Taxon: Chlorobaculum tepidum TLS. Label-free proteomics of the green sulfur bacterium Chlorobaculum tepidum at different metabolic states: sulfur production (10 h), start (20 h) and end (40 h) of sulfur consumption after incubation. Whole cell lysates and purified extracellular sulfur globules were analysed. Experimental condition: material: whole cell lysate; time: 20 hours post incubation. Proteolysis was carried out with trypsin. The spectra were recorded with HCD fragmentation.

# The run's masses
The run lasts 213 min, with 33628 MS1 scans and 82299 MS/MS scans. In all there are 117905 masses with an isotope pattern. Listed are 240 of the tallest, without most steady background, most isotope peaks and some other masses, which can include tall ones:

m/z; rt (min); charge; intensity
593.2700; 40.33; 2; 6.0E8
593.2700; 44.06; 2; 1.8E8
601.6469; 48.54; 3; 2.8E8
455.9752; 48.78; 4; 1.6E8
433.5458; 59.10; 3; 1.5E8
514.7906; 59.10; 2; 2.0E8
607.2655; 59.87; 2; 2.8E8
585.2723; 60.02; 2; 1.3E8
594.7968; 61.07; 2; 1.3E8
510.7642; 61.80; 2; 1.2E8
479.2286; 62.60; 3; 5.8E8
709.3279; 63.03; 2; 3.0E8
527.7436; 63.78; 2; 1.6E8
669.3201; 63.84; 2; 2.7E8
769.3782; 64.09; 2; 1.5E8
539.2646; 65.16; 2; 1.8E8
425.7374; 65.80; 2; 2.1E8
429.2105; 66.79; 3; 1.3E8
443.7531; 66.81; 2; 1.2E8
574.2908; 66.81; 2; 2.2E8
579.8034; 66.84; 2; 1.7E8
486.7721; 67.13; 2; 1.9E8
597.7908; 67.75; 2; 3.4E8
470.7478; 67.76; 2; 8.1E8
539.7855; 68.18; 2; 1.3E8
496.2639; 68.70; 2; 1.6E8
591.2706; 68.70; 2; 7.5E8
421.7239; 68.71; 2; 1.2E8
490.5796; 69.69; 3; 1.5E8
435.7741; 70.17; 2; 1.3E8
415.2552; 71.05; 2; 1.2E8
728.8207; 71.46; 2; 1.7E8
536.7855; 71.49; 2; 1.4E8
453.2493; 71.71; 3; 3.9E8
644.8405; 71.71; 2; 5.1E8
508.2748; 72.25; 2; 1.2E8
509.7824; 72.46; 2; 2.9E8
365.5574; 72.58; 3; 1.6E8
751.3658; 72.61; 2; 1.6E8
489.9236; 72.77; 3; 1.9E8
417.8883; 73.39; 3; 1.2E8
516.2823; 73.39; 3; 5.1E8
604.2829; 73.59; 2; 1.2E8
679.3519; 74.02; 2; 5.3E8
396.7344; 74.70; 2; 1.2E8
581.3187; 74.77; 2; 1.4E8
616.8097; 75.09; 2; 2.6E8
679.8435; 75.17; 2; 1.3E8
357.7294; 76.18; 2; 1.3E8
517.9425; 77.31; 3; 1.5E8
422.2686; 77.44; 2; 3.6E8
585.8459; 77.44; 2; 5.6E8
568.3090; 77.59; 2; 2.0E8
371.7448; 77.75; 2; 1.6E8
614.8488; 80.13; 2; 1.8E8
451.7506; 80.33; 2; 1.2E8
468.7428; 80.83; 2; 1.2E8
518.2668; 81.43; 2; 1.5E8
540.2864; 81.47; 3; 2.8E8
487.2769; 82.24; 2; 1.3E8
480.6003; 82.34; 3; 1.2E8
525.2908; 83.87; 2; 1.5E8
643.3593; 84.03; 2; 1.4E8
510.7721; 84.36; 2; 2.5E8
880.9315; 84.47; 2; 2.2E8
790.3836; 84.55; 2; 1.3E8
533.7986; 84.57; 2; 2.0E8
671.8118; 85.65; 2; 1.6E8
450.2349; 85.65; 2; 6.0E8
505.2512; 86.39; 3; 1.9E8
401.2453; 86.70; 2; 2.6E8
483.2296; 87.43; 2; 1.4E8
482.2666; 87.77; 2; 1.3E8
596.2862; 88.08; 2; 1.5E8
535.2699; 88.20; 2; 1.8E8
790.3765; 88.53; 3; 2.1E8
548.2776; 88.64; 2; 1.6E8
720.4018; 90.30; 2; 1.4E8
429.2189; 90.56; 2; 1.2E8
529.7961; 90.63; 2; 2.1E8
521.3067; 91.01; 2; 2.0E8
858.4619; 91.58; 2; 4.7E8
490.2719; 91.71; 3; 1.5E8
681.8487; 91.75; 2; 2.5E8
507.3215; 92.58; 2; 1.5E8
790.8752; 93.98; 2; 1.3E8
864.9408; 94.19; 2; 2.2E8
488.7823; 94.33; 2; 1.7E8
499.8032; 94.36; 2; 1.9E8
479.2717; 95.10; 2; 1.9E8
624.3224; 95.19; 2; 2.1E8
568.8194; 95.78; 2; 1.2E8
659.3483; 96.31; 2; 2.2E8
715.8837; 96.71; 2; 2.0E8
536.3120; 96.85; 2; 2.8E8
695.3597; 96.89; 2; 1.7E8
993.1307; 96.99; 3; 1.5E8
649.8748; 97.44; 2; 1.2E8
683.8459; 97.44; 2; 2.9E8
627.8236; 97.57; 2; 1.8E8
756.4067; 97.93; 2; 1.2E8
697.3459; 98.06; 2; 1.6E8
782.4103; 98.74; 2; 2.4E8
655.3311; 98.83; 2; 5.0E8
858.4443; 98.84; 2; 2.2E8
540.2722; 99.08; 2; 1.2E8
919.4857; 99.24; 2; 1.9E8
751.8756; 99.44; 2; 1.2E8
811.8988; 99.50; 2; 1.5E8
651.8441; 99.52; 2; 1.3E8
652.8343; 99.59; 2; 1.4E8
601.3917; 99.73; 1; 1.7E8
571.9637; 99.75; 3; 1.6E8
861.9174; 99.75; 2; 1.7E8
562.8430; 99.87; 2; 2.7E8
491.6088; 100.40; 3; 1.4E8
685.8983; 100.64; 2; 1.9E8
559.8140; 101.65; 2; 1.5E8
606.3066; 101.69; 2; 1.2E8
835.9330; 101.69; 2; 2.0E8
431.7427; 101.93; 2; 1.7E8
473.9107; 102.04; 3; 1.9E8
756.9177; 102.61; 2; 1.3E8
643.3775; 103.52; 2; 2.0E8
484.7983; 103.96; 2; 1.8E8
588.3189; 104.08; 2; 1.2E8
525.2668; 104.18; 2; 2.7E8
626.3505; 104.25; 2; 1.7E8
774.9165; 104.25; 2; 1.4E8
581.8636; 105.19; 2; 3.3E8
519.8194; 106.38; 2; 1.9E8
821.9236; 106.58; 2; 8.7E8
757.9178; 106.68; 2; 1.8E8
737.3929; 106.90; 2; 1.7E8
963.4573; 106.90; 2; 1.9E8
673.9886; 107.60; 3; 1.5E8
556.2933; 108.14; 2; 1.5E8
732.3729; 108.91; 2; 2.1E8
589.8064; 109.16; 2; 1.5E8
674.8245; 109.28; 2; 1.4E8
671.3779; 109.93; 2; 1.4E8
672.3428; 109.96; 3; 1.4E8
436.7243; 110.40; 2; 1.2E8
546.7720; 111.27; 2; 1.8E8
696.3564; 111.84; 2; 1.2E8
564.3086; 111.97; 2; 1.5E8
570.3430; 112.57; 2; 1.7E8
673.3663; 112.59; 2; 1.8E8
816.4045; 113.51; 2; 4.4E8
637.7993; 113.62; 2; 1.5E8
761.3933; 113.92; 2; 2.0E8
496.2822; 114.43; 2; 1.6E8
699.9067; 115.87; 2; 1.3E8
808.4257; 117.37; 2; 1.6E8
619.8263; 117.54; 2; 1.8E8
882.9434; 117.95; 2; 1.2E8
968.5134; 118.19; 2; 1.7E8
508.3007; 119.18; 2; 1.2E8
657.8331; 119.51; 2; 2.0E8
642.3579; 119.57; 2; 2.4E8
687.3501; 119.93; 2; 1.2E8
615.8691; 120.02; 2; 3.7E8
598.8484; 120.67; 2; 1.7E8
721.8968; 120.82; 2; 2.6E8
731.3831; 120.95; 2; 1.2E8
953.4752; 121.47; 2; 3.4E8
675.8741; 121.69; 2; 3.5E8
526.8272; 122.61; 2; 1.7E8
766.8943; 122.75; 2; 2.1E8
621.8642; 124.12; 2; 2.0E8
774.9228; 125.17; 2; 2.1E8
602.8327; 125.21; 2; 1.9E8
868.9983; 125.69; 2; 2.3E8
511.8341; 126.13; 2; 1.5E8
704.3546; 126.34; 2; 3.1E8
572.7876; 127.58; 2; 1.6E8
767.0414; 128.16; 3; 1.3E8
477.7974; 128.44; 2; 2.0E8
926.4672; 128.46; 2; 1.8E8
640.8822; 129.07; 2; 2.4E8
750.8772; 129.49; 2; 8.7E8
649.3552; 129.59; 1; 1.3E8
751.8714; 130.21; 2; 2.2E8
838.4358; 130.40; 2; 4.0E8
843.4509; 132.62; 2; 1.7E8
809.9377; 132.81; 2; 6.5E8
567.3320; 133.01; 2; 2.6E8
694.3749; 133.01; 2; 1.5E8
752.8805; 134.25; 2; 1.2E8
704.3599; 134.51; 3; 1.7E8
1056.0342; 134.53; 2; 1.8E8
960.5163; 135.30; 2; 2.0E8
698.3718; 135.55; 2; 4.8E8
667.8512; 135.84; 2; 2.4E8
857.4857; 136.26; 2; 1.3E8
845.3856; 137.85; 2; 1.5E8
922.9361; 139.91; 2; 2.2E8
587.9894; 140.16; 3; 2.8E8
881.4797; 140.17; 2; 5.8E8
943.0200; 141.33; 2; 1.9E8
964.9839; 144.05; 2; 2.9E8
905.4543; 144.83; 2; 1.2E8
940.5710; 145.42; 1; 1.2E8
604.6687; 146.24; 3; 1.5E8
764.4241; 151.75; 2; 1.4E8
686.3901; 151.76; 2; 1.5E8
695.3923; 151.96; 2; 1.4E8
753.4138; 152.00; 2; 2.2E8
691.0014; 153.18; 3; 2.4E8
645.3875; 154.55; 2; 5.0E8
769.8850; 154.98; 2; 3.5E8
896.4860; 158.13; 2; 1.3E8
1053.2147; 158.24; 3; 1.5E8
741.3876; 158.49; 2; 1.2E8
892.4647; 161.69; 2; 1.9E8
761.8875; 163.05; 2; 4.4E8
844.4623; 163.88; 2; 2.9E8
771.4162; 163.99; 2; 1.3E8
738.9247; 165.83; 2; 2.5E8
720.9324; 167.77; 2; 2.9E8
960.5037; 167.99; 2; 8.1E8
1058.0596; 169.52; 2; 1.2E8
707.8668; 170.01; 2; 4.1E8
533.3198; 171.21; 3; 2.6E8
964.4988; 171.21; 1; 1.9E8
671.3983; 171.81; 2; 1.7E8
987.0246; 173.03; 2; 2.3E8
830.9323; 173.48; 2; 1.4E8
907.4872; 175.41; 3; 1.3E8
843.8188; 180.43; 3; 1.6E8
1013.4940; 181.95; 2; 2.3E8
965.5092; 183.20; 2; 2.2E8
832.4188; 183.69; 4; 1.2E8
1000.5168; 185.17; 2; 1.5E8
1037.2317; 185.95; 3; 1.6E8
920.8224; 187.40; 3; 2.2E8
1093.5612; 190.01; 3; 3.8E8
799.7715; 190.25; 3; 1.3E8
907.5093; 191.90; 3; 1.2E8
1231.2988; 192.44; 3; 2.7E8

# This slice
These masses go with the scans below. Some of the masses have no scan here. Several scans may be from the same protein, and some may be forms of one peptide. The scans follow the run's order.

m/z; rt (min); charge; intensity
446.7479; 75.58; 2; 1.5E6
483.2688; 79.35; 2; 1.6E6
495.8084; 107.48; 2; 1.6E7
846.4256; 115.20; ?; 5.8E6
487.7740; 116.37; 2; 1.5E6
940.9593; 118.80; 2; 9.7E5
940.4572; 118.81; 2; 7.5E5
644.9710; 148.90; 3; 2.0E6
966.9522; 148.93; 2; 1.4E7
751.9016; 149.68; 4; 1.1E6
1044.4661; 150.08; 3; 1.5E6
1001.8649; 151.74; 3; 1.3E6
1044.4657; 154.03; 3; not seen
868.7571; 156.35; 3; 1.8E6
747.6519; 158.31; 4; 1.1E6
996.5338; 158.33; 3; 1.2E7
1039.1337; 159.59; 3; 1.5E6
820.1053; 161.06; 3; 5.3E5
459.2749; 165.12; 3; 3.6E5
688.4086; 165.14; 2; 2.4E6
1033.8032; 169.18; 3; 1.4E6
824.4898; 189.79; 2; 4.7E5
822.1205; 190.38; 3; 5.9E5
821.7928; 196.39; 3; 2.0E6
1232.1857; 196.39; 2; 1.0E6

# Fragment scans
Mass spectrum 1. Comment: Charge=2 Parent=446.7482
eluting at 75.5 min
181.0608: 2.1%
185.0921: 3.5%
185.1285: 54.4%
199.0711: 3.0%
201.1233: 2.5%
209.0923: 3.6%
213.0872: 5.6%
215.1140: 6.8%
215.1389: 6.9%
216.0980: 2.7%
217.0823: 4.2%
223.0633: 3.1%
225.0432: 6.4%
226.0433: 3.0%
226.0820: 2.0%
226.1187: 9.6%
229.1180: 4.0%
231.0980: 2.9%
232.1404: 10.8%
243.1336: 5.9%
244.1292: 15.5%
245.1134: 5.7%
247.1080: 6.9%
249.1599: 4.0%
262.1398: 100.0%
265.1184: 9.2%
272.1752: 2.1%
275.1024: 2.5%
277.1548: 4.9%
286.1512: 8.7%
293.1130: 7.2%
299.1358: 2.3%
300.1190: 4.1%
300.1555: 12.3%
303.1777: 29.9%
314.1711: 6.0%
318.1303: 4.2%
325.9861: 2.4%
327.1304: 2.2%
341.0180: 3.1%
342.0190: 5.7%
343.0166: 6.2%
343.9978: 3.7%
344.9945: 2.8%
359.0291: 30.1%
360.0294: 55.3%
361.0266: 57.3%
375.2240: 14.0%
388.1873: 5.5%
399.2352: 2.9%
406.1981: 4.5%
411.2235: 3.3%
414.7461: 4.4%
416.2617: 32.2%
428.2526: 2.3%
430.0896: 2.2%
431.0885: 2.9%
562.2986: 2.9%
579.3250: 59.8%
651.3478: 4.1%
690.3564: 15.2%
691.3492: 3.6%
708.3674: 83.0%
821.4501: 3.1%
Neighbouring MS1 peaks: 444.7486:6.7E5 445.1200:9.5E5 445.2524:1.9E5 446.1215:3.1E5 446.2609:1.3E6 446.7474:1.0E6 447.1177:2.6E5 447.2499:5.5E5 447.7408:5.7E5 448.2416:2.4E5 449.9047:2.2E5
Identified fragments: 185.1285 is b2, 215.1140 is y2-NH3, 215.1389 is int(LE-CO), 232.1404 is y2, 243.1336 is int(LE), 249.1599 is int(YL-CO), 265.1184 is int(EY-CO), 275.1024 is int(EY-H2O), 277.1548 is int(YL), 286.1512 is y3-NH3, 293.1130 is int(EY), 303.1777 is y3, 314.1711 is b3, 388.1873 is int(LEY-H2O), 399.2352 is y4-NH3, 406.1981 is int(LEY), 416.2617 is y4, 562.2986 is y5-NH3, 579.3250 is y5, 690.3564 is y6-H2O, 708.3674 is y6, 821.4501 is y7
Rank 1: ALEYLAGR, probability 99%

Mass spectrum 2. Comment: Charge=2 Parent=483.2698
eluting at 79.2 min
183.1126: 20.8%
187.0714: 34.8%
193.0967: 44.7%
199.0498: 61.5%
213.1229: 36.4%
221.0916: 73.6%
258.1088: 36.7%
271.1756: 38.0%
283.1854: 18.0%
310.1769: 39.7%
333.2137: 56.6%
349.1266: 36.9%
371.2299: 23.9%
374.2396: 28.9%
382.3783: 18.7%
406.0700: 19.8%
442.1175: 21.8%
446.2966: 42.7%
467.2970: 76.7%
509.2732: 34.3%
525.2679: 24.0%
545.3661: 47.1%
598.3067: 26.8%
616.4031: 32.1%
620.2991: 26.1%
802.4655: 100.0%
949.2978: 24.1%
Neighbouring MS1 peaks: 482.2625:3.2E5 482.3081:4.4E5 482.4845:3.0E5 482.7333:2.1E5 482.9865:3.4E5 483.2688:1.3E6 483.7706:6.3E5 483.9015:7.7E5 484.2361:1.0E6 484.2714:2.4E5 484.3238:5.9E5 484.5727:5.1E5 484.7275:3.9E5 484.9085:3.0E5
Identified fragments: 193.0967 is a2, 221.0916 is b2, 258.1088 is int(GEA), 333.2137 is y3, 371.2299 is int(AVLS), 446.2966 is y4, 545.3661 is y5, 616.4031 is y6, 802.4655 is y8
Rank 1: YGEAVLSVK, probability 99%

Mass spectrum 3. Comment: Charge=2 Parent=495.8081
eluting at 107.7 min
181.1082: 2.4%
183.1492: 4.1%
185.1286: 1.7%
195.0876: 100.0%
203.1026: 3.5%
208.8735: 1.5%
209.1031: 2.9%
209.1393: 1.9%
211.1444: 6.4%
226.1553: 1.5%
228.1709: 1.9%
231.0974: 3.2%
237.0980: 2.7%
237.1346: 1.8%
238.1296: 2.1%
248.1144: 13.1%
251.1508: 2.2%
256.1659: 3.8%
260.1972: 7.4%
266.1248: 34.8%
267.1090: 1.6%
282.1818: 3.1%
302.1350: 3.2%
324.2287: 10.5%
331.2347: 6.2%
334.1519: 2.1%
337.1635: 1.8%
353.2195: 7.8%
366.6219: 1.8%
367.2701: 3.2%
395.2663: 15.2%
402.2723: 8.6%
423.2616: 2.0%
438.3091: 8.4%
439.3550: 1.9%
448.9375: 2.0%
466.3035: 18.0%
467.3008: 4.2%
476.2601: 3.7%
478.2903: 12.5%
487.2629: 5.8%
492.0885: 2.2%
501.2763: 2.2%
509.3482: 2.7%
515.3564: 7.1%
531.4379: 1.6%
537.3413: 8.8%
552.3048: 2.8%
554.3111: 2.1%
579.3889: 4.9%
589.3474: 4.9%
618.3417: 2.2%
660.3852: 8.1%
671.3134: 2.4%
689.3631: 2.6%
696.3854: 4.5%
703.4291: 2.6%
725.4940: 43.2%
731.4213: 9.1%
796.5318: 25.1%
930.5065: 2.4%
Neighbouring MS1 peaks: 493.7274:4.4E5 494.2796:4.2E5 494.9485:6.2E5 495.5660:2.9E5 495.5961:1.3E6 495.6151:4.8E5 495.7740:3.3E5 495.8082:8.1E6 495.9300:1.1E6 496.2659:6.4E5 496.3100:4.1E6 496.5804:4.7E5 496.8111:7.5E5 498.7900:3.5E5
Identified fragments: 181.1082 is int(HA-CO), 183.1492 is int(PL-CO), 185.1286 is int(LA), 195.0876 is b2, 209.1031 is int(HA), 211.1444 is int(PL), 238.1296 is a3, 248.1144 is b3-H2O, 256.1659 is int(LAA), 260.1972 is y2, 266.1248 is b3, 282.1818 is int(APL), 324.2287 is int(PLL), 331.2347 is y3, 395.2663 is int(APLL), 402.2723 is y4, 466.3035 is int(PLLAA), 467.3008 is y9++, 476.2601 is b5, 515.3564 is y5, 579.3889 is int(PLLAAL), 589.3474 is b6, 660.3852 is b7, 703.4291 is a8, 725.4940 is y7, 731.4213 is b8, 796.5318 is y8
Rank 1: GHAPLLAALK, probability 99%
Another precursor seems to contribute: GPVTEALQHEYLK, 3+, precursor 495.60. Ions: 423.2616 is y3, 552.3048 is y4, 689.3631 is y5, 930.5065 is y7

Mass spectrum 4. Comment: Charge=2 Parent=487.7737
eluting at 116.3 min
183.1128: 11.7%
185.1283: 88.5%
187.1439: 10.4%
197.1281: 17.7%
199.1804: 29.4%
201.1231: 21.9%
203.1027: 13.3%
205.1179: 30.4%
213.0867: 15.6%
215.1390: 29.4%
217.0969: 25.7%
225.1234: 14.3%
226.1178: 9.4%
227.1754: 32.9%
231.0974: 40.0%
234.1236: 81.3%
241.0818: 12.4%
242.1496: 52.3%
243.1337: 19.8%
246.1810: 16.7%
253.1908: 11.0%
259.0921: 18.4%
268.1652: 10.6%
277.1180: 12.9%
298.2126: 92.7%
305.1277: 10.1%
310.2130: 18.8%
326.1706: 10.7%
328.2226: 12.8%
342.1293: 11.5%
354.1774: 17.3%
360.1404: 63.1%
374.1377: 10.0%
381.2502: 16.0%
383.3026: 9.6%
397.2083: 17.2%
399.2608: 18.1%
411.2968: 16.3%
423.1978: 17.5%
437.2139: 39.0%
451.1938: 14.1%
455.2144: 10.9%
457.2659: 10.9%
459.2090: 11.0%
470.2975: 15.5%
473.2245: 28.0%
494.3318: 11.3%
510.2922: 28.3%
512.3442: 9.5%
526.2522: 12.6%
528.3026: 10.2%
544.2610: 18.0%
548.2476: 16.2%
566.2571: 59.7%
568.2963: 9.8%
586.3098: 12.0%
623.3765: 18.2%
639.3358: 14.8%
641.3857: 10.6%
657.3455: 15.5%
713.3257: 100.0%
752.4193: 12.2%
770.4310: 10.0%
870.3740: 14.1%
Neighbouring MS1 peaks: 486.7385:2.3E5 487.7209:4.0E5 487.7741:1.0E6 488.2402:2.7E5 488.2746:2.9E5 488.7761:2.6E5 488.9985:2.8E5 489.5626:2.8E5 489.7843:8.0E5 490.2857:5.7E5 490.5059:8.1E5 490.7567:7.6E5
Identified fragments: 185.1283 is b2, 205.1179 is y2, 298.2126 is b3, 310.2130 is int(LLT-H2O), 328.2226 is int(LLT), 342.1293 is int(TEE-H2O), 360.1404 is int(TEE), 383.3026 is a4, 411.2968 is b4, 457.2659 is int(LLTE), 459.2090 is int(TEEV), 473.2245 is int(LTEE), 494.3318 is b5-H2O, 512.3442 is b5, 623.3765 is b6-H2O, 641.3857 is b6, 752.4193 is b7-H2O, 770.4310 is b7
Rank 1: AILLTEEVS, probability 99%

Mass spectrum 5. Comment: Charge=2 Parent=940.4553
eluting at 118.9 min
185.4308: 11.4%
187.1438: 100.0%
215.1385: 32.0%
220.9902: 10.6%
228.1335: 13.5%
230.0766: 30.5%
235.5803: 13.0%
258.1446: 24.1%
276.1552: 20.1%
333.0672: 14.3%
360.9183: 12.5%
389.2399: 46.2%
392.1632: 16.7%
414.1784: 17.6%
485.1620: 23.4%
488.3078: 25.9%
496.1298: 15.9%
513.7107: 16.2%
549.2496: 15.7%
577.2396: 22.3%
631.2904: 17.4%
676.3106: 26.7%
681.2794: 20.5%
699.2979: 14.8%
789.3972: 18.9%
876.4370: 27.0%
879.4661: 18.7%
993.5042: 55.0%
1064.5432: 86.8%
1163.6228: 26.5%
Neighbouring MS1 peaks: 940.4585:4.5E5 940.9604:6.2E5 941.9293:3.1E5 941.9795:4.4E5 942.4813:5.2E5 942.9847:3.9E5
Identified fragments: 187.1438 is a2, 215.1385 is b2, 228.1335 is int(IN), 230.0766 is int(ND), 258.1446 is y2-H2O, 276.1552 is y2, 389.2399 is y3, 392.1632 is int(PMY), 488.3078 is y4, 699.2979 is b7-H2O, 879.4661 is y7, 993.5042 is y9, 1064.5432 is y10, 1163.6228 is y11
Rank 1: TINDDGTVAGGPMYVLEK, probability 90%

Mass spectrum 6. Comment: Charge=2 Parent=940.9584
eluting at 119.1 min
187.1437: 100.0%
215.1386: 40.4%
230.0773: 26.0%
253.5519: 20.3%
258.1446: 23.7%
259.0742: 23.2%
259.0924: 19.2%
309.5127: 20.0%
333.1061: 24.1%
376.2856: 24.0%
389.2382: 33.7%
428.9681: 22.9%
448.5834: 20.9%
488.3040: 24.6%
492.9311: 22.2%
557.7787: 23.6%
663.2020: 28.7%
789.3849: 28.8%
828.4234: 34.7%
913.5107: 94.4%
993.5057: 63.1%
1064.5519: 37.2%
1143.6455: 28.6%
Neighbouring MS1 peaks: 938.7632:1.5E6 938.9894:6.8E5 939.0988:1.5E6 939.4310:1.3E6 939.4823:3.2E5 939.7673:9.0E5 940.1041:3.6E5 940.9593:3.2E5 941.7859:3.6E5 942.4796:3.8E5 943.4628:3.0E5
Identified fragments: 187.1437 is a2, 215.1386 is b2, 230.0773 is int(ND), 258.1446 is y2-H2O, 389.2382 is y3, 488.3040 is y4, 993.5057 is y9, 1064.5519 is y10
Rank 1: TINDDGTVAGGPMYVLEK via the M+1 peak, probability 90%

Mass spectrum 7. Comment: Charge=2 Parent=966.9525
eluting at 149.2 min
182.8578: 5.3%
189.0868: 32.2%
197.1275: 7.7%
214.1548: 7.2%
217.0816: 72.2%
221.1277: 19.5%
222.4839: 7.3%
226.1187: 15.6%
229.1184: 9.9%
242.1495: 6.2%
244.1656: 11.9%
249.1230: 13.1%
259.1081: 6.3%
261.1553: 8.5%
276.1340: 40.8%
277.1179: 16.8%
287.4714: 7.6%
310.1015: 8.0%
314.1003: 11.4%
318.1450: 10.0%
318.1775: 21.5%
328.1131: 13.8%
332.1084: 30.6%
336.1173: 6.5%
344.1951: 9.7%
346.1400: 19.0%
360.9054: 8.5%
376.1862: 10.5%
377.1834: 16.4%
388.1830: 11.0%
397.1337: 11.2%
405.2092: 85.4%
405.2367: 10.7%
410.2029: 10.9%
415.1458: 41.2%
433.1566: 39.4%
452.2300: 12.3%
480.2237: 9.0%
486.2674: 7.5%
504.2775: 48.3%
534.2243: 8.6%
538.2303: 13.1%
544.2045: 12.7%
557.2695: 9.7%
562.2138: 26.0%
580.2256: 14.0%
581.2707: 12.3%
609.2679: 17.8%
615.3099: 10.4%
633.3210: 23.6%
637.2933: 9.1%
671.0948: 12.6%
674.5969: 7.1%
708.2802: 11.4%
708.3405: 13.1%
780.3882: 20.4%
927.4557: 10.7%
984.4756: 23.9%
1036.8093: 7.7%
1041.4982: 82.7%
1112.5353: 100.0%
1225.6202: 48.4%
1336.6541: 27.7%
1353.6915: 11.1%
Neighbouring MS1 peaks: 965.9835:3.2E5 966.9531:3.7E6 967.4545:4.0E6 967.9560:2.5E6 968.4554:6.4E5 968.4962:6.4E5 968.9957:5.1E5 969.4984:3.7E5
Identified fragments: 189.0868 is a2, 214.1548 is int(QI-CO), 217.0816 is b2, 221.1277 is int(TF-CO), 229.1184 is int(EV), 242.1495 is int(QI), 249.1230 is int(TF), 259.1081 is int(FE-H2O), 261.1553 is y2, 276.1340 is int(FQ), 277.1179 is int(FE), 314.1003 is b3-H2O, 318.1775 is y3, 332.1084 is b3, 376.1862 is int(FEV), 377.1834 is int(TFQ), 388.1830 is y4-NH3, 405.2092 is y4, 415.1458 is b4-H2O, 433.1566 is b4, 486.2674 is y5-H2O, 504.2775 is y5, 562.2138 is b5-H2O, 580.2256 is b5, 615.3099 is y6-H2O, 633.3210 is y6, 708.2802 is b6, 780.3882 is y7, 927.4557 is y8, 984.4756 is y9, 1041.4982 is y10, 1112.5353 is y11, 1225.6202 is y12, 1336.6541 is y13-NH3
Rank 1: SEDTFQIAGGFFEVSGNK, probability 99%

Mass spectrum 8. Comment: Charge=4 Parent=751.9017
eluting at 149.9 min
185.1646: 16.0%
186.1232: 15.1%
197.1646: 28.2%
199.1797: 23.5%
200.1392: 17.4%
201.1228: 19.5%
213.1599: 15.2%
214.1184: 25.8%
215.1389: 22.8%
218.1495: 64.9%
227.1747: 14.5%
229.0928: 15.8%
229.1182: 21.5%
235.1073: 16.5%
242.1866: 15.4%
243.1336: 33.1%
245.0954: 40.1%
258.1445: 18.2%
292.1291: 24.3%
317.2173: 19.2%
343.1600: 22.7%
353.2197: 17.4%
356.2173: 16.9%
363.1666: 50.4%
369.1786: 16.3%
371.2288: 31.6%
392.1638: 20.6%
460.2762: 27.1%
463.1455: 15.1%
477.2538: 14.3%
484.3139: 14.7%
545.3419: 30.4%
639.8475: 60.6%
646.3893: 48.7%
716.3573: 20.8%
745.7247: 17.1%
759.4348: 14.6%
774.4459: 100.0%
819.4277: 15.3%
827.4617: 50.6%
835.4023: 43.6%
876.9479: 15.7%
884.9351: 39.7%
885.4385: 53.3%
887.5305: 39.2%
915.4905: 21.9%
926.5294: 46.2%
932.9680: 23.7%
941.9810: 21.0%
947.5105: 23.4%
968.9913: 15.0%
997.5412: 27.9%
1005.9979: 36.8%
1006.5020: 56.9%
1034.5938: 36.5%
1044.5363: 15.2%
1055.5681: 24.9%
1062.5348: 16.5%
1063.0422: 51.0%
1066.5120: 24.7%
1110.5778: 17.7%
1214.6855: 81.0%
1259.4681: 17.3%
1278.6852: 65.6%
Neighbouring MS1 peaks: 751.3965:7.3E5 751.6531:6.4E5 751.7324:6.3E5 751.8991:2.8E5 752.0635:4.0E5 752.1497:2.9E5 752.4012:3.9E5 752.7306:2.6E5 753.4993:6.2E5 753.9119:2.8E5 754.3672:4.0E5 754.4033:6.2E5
Identified fragments: 258.1445 is int(GSI), 343.1600 is int(EVN), 371.2288 is int(GSII), 392.1638 is int(PM(ox)F), 545.3419 is y5, 639.8475 is y11++, 646.3893 is y6, 774.4459 is y7, 827.4617 is b9, 887.5305 is y8, 915.4905 is y26+++, 926.5294 is b10, 1034.5938 is y9, 1055.5681 is b11, 1214.6855 is y11-CH4SO, 1278.6852 is y11
Rank 1: ATSGTKPAIVETGAEVNVPM(ox)FIQTGSIIR via the M+1 peak, probability 85%; else other, probability 15%

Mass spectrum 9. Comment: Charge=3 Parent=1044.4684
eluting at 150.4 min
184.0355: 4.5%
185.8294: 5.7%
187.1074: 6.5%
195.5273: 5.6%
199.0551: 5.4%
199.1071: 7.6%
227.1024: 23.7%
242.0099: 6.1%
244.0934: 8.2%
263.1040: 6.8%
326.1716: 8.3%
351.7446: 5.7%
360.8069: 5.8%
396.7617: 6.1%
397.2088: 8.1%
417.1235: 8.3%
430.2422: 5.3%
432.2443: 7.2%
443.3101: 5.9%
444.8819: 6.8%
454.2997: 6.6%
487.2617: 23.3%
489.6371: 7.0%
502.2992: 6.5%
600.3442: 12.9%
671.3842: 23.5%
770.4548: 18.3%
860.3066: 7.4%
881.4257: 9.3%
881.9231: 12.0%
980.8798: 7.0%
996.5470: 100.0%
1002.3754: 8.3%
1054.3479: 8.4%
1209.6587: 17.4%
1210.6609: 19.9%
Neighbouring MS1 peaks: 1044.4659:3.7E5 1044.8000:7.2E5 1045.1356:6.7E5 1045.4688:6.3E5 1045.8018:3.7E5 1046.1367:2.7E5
Identified fragments: 199.1071 is int(PE-CO), 227.1024 is int(PE), 244.0934 is int(DQ), 263.1040 is int(FD), 326.1716 is int(VPE), 397.2088 is int(PEVA), 417.1235 is b4, 430.2422 is y4, 487.2617 is y5, 600.3442 is y6, 671.3842 is y7, 770.4548 is y8, 996.5470 is y10, 1209.6587 is y12, 1210.6609 is y12 isotope
Rank 1: DGEDYVM(ox)M(ox)DTETFDQINVPEVAIGPASR, probability 90%

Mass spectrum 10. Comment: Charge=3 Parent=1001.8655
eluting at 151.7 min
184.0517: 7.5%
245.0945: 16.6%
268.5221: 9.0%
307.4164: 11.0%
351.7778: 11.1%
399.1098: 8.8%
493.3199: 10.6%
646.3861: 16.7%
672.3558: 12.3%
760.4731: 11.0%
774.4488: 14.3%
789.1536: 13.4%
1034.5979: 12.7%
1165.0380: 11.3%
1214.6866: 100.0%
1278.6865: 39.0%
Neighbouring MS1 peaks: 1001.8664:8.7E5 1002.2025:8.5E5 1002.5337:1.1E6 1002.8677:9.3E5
Identified fragments: 646.3861 is y6, 774.4488 is y7, 1034.5979 is y9, 1214.6866 is y11-CH4SO, 1278.6865 is y11
Rank 1: ATSGTKPAIVETGAEVNVPM(ox)FIQTGSIIR, probability 60%; else other, probability 40%

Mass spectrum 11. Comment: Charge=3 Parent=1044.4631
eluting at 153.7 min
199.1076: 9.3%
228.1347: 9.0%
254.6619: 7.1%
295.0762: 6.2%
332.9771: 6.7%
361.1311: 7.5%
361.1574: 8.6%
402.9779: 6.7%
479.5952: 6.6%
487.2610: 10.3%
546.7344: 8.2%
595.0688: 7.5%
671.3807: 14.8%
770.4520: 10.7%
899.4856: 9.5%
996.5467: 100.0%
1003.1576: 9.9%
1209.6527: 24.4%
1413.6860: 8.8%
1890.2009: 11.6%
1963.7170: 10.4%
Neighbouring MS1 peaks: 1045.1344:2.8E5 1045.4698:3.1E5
The same precursor as scan 9, but 3 min later. Shared peaks include scan 9's y5, y7, y8, y10 and y12.
Identified fragments: 228.1347 is int(IN), 295.0762 is int(M(ox)M(ox)), 487.2610 is y5, 671.3807 is y7, 770.4520 is y8, 899.4856 is y9, 996.5467 is y10, 1209.6527 is y12
Rank 1: DGEDYVM(ox)M(ox)DTETFDQINVPEVAIGPASR, probability 60%; else other, probability 40%

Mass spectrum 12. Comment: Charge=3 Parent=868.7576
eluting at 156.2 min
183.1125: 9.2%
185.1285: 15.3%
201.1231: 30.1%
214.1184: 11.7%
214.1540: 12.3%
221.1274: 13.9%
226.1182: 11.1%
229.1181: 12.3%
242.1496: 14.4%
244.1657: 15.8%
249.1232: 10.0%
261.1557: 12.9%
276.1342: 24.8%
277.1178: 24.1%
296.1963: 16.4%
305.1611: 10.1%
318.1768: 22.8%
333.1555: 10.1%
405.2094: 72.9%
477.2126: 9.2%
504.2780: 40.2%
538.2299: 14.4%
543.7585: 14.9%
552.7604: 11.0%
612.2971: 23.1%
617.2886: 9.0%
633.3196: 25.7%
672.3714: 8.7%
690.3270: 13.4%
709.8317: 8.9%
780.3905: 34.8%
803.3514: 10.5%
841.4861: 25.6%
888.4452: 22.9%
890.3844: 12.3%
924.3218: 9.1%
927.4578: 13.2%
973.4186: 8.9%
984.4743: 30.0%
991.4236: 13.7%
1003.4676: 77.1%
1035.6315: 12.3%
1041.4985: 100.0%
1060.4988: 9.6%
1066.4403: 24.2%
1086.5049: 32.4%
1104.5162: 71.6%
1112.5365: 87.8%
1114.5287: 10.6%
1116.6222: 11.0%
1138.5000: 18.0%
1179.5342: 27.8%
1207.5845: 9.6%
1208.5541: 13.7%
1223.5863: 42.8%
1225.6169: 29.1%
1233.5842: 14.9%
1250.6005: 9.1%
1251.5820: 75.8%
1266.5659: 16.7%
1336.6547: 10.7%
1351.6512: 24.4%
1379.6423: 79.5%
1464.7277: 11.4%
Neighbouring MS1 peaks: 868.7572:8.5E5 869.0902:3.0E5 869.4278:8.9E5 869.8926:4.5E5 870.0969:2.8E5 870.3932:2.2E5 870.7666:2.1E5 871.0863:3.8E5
Compared with scan 7, the neutral mass is about 671.36 Da heavier. The peaks in common include that scan's y5, y6, y7, y8, y9, y10, y11 and y12. Shifted by that mass: that scan's b2 to 888.4452 (b8 here), b3 to 1003.4676 (b9 here), b4 to 1104.5162 (b10 here), b5 to 1251.5820 (b11 here), b6 to 1379.6423 (b12 here).
Identified fragments: 183.1125 is b2-H2O, 185.1285 is int(IA), 201.1231 is b2, 214.1540 is int(QI-CO), 221.1274 is int(TF-CO), 229.1181 is int(EV), 242.1496 is int(QI), 249.1232 is int(TF), 261.1557 is y2, 276.1342 is int(FQ), 277.1178 is int(FE), 296.1963 is b3-H2O, 318.1768 is y3, 333.1555 is int(AGGF), 405.2094 is y4, 504.2780 is y5, 543.7585 is b10-H2O++, 552.7604 is b10++, 617.2886 is b11-H2O++, 633.3196 is y6, 672.3714 is b6, 690.3270 is b12++, 780.3905 is y7, 888.4452 is b8, 927.4578 is y8, 984.4743 is y9, 1003.4676 is b9, 1041.4985 is y10, 1086.5049 is b10-H2O, 1104.5162 is b10, 1112.5365 is y11, 1223.5863 is a11, 1225.6169 is y12, 1233.5842 is b11-H2O, 1251.5820 is b11, 1336.6547 is y13-NH3, 1351.6512 is a12, 1379.6423 is b12
Rank 1: LSLSDRSEDTFQIAGGFFEVSGNK, probability 99%

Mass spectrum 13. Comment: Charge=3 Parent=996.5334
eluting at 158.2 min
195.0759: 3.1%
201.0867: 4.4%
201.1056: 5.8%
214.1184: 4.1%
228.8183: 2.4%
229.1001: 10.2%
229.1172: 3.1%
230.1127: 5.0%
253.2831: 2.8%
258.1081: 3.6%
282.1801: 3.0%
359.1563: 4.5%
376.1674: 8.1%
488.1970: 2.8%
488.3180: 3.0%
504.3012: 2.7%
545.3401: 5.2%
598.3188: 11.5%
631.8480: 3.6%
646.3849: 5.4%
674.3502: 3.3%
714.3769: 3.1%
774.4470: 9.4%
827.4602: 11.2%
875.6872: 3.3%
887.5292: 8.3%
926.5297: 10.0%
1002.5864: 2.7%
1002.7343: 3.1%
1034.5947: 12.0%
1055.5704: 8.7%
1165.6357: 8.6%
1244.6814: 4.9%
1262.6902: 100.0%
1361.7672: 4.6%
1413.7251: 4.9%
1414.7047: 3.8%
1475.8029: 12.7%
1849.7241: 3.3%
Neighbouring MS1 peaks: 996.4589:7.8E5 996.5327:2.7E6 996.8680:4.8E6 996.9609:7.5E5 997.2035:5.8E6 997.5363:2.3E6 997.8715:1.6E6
Identified fragments: 201.0867 is int(AE), 201.1056 is int(PM-CO), 214.1184 is int(VN), 229.1001 is int(PM), 229.1172 is int(VE), 230.1127 is int(QT), 258.1081 is int(GAE), 282.1801 is int(PAI), 359.1563 is int(ETGA), 376.1674 is int(PMF), 488.3180 is y4, 545.3401 is y5, 598.3188 is b13-H2O++, 631.8480 is y11++, 646.3849 is y6, 714.3769 is b8, 774.4470 is y7, 827.4602 is b9, 887.5292 is y8, 926.5297 is b10, 1034.5947 is y9, 1055.5704 is b11, 1165.6357 is y10, 1244.6814 is y11-H2O, 1262.6902 is y11, 1361.7672 is y12, 1413.7251 is b15, 1475.8029 is y13
Rank 1: ATSGTKPAIVETGAEVNVPMFIQTGSIIR, probability 99%

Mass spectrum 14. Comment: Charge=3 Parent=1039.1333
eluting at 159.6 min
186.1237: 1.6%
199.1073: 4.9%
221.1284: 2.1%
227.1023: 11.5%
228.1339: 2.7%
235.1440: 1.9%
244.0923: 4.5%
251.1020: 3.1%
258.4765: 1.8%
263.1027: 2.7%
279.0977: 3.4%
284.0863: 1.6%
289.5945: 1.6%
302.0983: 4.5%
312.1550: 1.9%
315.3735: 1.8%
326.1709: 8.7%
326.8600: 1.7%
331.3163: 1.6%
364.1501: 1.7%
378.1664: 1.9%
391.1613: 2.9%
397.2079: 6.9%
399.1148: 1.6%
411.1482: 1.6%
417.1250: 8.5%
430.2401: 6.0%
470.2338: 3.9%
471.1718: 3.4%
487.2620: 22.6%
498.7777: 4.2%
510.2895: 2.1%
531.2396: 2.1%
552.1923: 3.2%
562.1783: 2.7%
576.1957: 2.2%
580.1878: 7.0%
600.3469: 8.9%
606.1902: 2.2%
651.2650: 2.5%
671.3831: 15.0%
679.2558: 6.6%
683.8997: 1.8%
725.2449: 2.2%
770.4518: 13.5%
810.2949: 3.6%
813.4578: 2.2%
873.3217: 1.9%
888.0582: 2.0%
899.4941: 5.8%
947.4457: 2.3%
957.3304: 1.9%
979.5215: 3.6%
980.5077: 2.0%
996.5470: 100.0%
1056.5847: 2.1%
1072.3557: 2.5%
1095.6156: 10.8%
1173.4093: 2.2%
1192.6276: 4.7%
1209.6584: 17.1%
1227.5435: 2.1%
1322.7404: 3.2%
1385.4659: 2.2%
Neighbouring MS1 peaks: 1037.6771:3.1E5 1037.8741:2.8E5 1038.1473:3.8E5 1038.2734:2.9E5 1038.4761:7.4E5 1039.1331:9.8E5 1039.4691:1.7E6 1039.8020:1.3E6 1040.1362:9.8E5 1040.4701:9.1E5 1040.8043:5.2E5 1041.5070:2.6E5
Compared with scan 9, the neutral mass is about 16.01 Da lighter. Shared peaks include scan 9's b4, y4, y5, y6, y7, y8, y10 and y12.
Identified fragments: 199.1073 is int(PE-CO), 227.1023 is int(PE), 228.1339 is int(IN), 244.0923 is int(DQ), 251.1020 is int(DY-CO), 263.1027 is int(FD), 279.0977 is int(DY), 284.0863 is b3-H2O, 302.0983 is b3, 326.1709 is int(VPE), 364.1501 is int(TFD), 378.1664 is int(DYV), 391.1613 is int(FDQ), 397.2079 is int(PEVA), 399.1148 is b4-H2O, 417.1250 is b4, 430.2401 is y4, 470.2338 is y5-NH3, 487.2620 is y5, 498.7777 is y10++, 510.2895 is int(PEVAI), 552.1923 is a5, 562.1783 is b5-H2O, 580.1878 is b5, 600.3469 is y6, 651.2650 is a6, 671.3831 is y7, 679.2558 is b6, 770.4518 is y8, 810.2949 is b7, 899.4941 is y9, 957.3304 is b8, 979.5215 is y10-NH3, 996.5470 is y10, 1072.3557 is b9, 1095.6156 is y11, 1173.4093 is b10, 1192.6276 is y12-NH3, 1209.6584 is y12, 1322.7404 is y13
Rank 1: DGEDYVMM(ox)DTETFDQINVPEVAIGPASR, probability 90%; else DGEDYVM(ox)MDTETFDQINVPEVAIGPASR, probability 5%
Positional isomers that this scan does not fully resolve.

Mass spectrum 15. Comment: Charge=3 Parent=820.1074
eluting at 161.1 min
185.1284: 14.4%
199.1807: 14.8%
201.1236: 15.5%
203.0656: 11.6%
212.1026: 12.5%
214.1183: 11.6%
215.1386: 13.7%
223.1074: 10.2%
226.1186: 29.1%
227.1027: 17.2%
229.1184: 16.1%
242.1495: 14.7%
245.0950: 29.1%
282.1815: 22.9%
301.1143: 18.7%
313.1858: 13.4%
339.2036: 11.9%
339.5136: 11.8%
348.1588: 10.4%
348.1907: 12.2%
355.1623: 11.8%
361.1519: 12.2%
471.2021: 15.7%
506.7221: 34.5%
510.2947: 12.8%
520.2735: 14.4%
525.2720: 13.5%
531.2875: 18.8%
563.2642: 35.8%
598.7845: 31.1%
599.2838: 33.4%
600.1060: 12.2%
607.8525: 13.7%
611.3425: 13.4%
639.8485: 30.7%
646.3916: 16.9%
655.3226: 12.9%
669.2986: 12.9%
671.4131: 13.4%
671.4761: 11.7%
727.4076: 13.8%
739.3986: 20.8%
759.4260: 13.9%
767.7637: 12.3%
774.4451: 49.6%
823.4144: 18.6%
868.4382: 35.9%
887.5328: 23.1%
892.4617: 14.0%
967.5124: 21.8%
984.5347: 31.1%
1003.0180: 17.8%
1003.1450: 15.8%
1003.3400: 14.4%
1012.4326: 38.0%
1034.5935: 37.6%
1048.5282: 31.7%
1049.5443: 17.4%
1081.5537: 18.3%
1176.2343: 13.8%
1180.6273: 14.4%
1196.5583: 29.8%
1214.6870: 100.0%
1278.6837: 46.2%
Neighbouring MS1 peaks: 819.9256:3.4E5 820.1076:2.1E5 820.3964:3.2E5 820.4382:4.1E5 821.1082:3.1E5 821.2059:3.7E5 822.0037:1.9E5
Compared with scan 13, the neutral mass is about 529.28 Da lighter. Recurring here: scan 13's y6, y7, y8 and y9.
Identified fragments: 282.1815 is b3, 313.1858 is int(VNV), 510.2947 is b5, 607.8525 is y11-CH4SO++, 611.3425 is b6, 639.8485 is y11++, 646.3916 is y6, 739.3986 is b8, 774.4451 is y7, 868.4382 is b9, 887.5328 is y8, 967.5124 is b10, 1034.5935 is y9, 1081.5537 is b11, 1180.6273 is b12, 1214.6870 is y11-CH4SO, 1278.6837 is y11
Rank 1: PAIVETGAEVNVPM(ox)FIQTGSIIR, probability 98%

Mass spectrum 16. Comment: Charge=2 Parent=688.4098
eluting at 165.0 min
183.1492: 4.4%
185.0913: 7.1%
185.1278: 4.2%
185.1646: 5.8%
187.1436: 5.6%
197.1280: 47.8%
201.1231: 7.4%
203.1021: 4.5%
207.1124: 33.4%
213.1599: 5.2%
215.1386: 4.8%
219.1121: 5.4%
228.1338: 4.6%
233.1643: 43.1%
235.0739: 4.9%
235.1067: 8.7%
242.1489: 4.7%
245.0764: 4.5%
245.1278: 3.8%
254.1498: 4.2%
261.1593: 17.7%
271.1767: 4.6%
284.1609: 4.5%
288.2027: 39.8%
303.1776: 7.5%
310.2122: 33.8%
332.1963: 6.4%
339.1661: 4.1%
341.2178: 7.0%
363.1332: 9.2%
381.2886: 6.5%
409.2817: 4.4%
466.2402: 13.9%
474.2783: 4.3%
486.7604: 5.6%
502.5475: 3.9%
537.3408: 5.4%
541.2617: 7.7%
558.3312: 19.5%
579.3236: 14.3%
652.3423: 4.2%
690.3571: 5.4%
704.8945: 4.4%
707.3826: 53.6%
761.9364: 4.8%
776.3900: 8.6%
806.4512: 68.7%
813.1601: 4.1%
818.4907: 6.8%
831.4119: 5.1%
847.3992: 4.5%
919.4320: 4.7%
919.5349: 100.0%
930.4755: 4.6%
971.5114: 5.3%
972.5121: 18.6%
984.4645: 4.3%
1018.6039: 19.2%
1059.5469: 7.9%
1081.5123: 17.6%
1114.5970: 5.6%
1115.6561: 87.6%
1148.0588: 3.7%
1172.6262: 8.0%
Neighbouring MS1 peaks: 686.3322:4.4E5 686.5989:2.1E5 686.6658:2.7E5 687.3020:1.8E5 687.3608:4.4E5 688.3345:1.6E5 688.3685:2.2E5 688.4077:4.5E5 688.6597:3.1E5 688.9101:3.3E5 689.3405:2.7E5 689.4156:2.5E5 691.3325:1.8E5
Identified fragments: 185.1646 is int(VL-CO), 197.1280 is int(PV), 213.1599 is int(VL), 228.1338 is int(VQ), 233.1643 is a2, 242.1489 is int(QL), 261.1593 is b2, 303.1776 is y3, 310.2122 is int(IPV), 341.2178 is int(LVQ), 409.2817 is int(PVLV), 466.2402 is y4, 537.3408 is int(PVLVQ), 558.3312 is y10++, 579.3236 is y5, 690.3571 is y6-NH3, 707.3826 is y6, 806.4512 is y7, 919.5349 is y8, 1018.6039 is y9, 1115.6561 is y10
Rank 1: FIPVLVQLYGAR, probability 99%

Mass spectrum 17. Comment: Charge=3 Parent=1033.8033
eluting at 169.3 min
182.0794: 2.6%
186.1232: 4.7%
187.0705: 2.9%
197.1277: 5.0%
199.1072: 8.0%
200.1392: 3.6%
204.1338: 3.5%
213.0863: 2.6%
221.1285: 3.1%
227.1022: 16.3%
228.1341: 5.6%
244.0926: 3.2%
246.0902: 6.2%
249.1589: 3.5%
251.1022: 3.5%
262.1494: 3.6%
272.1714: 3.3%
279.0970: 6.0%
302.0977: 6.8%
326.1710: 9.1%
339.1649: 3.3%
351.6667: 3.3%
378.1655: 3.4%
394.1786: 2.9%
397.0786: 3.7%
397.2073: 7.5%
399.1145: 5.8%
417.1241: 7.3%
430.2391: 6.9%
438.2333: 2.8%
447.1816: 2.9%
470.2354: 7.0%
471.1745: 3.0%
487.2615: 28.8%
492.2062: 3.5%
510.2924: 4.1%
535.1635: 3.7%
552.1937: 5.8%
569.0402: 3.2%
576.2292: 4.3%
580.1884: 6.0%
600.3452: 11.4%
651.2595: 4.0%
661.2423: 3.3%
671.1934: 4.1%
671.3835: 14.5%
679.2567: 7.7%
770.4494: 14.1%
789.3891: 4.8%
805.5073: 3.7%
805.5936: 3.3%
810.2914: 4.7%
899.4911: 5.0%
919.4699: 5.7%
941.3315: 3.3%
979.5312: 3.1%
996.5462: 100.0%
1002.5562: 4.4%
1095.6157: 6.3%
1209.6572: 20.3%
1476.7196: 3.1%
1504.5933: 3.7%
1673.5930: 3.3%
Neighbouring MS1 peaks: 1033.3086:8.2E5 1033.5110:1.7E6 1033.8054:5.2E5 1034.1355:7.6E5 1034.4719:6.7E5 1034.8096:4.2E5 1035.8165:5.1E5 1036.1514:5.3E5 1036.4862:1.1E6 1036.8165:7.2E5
Compared with scan 14, this peptide measures about 15.99 Da lighter. The peaks in common include that scan's y5, y6, y7, y8, y9, y10, y11 and y12. Shifted by that mass: that scan's b8 to 941.3315.
Identified fragments: 187.0705 is int(GE), 197.1277 is int(VP), 199.1072 is int(PE-CO), 200.1392 is int(IN-CO), 227.1022 is int(PE), 228.1341 is int(IN), 244.0926 is int(DQ), 251.1022 is int(DY-CO), 262.1494 is y2, 279.0970 is int(DY), 302.0977 is b3, 326.1710 is int(VPE), 378.1655 is int(DYV), 394.1786 is int(YVM), 397.2073 is int(PEVA), 399.1145 is b4-H2O, 417.1241 is b4, 430.2391 is y4, 470.2354 is y5-NH3, 487.2615 is y5, 492.2062 is int(TFDQ), 510.2924 is int(PEVAI), 552.1937 is a5, 580.1884 is b5, 600.3452 is y6, 651.2595 is a6, 661.2423 is b6-H2O, 671.3835 is y7, 679.2567 is b6, 770.4494 is y8, 810.2914 is b7, 899.4911 is y9, 941.3315 is b8, 996.5462 is y10, 1095.6157 is y11, 1209.6572 is y12
Rank 1: DGEDYVMMDTETFDQINVPEVAIGPASR, probability 99%

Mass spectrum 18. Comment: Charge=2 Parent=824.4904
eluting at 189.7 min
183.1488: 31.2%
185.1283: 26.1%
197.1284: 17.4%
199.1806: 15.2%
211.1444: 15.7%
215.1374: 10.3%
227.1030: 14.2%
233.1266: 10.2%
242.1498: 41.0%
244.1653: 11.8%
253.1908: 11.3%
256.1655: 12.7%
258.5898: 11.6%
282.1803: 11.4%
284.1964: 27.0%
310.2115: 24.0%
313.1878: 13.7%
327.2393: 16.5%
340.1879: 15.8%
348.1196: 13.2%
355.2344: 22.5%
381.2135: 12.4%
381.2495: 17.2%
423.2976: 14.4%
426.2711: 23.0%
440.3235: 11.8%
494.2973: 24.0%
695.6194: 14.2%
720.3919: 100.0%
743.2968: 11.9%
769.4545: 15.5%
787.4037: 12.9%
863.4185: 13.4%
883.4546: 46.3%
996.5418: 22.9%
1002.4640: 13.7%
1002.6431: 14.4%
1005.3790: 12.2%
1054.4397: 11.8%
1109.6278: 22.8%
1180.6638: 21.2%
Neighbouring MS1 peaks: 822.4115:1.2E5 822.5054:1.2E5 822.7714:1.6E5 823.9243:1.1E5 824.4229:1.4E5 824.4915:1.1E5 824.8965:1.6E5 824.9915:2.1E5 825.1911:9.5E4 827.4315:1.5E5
Identified fragments: 242.1498 is int(GLA), 256.1655 is int(ALA), 284.1964 is b3, 327.2393 is a4, 340.1879 is int(PEL), 355.2344 is b4, 381.2135 is y3, 494.2973 is y4, 720.3919 is y6, 883.4546 is y7, 996.5418 is y8, 1109.6278 is y9, 1180.6638 is y10
Rank 1: IGLALALLYPELFSK, probability 99%

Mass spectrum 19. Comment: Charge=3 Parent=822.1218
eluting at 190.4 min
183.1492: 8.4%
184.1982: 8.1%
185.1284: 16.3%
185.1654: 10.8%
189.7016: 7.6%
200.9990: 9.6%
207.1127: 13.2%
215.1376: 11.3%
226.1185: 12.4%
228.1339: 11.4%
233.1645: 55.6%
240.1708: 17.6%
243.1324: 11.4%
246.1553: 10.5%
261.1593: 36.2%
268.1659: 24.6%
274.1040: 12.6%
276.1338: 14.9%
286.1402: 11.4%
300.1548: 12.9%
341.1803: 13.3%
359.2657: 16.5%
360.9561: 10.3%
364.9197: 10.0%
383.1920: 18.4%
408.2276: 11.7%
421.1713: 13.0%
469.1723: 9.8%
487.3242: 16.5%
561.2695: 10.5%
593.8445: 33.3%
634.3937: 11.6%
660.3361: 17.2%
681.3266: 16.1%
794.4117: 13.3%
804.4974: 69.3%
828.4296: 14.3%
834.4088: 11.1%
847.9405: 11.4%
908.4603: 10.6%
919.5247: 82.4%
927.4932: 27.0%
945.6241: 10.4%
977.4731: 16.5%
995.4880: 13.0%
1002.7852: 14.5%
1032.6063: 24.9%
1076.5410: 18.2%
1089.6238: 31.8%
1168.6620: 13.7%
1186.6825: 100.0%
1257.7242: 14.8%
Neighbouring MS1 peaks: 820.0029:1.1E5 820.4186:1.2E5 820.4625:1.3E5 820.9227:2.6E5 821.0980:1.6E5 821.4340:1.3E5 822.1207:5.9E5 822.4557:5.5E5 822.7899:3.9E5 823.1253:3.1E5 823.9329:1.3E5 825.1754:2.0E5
Identified fragments: 185.1284 is int(IA), 215.1376 is int(EI-CO), 226.1185 is int(APG), 228.1339 is int(IN), 233.1645 is a2, 243.1324 is int(EI), 261.1593 is b2, 268.1659 is int(PGL), 274.1040 is int(SGE), 276.1338 is int(FQ), 286.1402 is int(GLN(deam)), 300.1548 is int(GEI), 359.2657 is y3, 383.1920 is int(PGLN(deam)), 408.2276 is b3, 421.1713 is int(FSGE), 487.3242 is y4, 593.8445 is y11++, 634.3937 is y5, 681.3266 is b6, 794.4117 is b7, 804.4974 is y7, 908.4603 is b8, 919.5247 is y8, 977.4731 is b9-H2O, 995.4880 is b9, 1032.6063 is y9, 1076.5410 is b10-H2O, 1089.6238 is y10, 1186.6825 is y11, 1257.7242 is y12
Rank 1: LFFSGEINSVIAPGLN(deam)GLFQVLK, probability 99%

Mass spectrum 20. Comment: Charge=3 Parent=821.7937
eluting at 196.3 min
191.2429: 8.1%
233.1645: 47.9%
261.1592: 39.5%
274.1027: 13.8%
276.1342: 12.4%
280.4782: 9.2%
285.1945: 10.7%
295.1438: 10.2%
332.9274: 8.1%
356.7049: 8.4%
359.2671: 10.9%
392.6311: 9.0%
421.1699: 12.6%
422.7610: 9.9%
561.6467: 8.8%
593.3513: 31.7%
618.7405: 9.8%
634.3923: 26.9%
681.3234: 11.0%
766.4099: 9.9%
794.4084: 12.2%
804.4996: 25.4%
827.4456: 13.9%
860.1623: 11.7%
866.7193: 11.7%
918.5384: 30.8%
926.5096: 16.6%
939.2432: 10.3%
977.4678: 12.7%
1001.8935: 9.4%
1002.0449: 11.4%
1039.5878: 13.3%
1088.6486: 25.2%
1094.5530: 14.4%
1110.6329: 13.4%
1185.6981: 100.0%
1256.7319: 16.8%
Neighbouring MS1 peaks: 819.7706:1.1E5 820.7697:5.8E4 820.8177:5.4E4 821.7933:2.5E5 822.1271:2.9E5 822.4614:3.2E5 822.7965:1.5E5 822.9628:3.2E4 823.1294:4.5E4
Relative to scan 19, this peptide measures about 0.98 Da lighter. Recurring here: that scan's b2, b6, b7, y3, y5 and y7. Moved by the same mass, divided by the ion's charge: scan 19's y8 to 918.5384, y10 to 1088.6486, y11 to 1185.6981, y11++ to 593.3513, y12 to 1256.7319.
Identified fragments: 233.1645 is a2, 261.1592 is b2, 274.1027 is int(SGE), 276.1342 is int(FQ), 295.1438 is int(FF), 359.2671 is y3, 421.1699 is int(FSGE), 593.3513 is y11++, 634.3923 is y5, 681.3234 is b6, 766.4099 is a7, 794.4084 is b7, 804.4996 is y7, 918.5384 is y8, 977.4678 is b9-H2O, 1088.6486 is y10, 1094.5530 is b10, 1185.6981 is y11, 1256.7319 is y12
Rank 1: LFFSGEINSVIAPGLNGLFQVLK, probability 99%

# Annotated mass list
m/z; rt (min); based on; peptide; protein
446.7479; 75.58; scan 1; ALEYLAGR; Sodium:alanine symporter family protein (Q8KE68)
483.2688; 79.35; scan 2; YGEAVLSVK; Sodium:alanine symporter family protein (Q8KE68)
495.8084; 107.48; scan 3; GHAPLLAALK; atpC
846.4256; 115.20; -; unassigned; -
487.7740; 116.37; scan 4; AILLTEEVS; atpC
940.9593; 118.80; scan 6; TINDDGTVAGGPMYVLEK via the M+1 peak; Sodium:alanine symporter family protein (Q8KE68)
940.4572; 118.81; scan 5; TINDDGTVAGGPMYVLEK; Sodium:alanine symporter family protein (Q8KE68)
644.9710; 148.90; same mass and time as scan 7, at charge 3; SEDTFQIAGGFFEVSGNK; atpC
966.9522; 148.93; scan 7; SEDTFQIAGGFFEVSGNK; atpC
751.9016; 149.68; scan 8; ATSGTKPAIVETGAEVNVPM(ox)FIQTGSIIR via the M+1 peak; efp
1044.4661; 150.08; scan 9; DGEDYVM(ox)M(ox)DTETFDQINVPEVAIGPASR; efp
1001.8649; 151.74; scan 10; ATSGTKPAIVETGAEVNVPM(ox)FIQTGSIIR (uncertain); efp, if the peptide is right
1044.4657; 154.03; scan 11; DGEDYVM(ox)M(ox)DTETFDQINVPEVAIGPASR (uncertain); efp, if the peptide is right
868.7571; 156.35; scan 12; LSLSDRSEDTFQIAGGFFEVSGNK; atpC
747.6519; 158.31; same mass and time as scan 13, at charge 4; ATSGTKPAIVETGAEVNVPMFIQTGSIIR; efp
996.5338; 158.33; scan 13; ATSGTKPAIVETGAEVNVPMFIQTGSIIR; efp
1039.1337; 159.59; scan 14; DGEDYVMM(ox)DTETFDQINVPEVAIGPASR (site uncertain); efp
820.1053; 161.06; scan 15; PAIVETGAEVNVPM(ox)FIQTGSIIR; efp
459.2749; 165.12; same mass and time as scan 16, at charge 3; FIPVLVQLYGAR; Glycosyl transferase (Q8KFG4)
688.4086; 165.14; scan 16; FIPVLVQLYGAR; Glycosyl transferase (Q8KFG4)
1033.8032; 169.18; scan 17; DGEDYVMMDTETFDQINVPEVAIGPASR; efp
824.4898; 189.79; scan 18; IGLALALLYPELFSK; menH
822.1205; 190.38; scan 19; LFFSGEINSVIAPGLN(deam)GLFQVLK; atpC
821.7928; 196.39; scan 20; LFFSGEINSVIAPGLNGLFQVLK; atpC
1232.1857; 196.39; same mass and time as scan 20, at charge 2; LFFSGEINSVIAPGLNGLFQVLK; atpC

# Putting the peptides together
- Scans 1, 2, 5 and 6: 3 peptides of Sodium:alanine symporter family protein (CT0822, Q8KE68). These scans cover residues 109-117, 120-137 and 371-378 of its 441 residues.
- Scans 3, 4, 7, 12, 19 and 20: 5 peptides of ATP synthase epsilon chain (atpC, Q8KAC8). These scans cover residues 18-50 and 56-88 of its 88 residues.
- Scans 8, 9, 13, 14, 15 and 17: 3 peptides of Elongation factor P (efp, Q8KG11). These scans cover residues 76-103 and 146-174 of its 188 residues. Scans 10 and 11 may belong here too.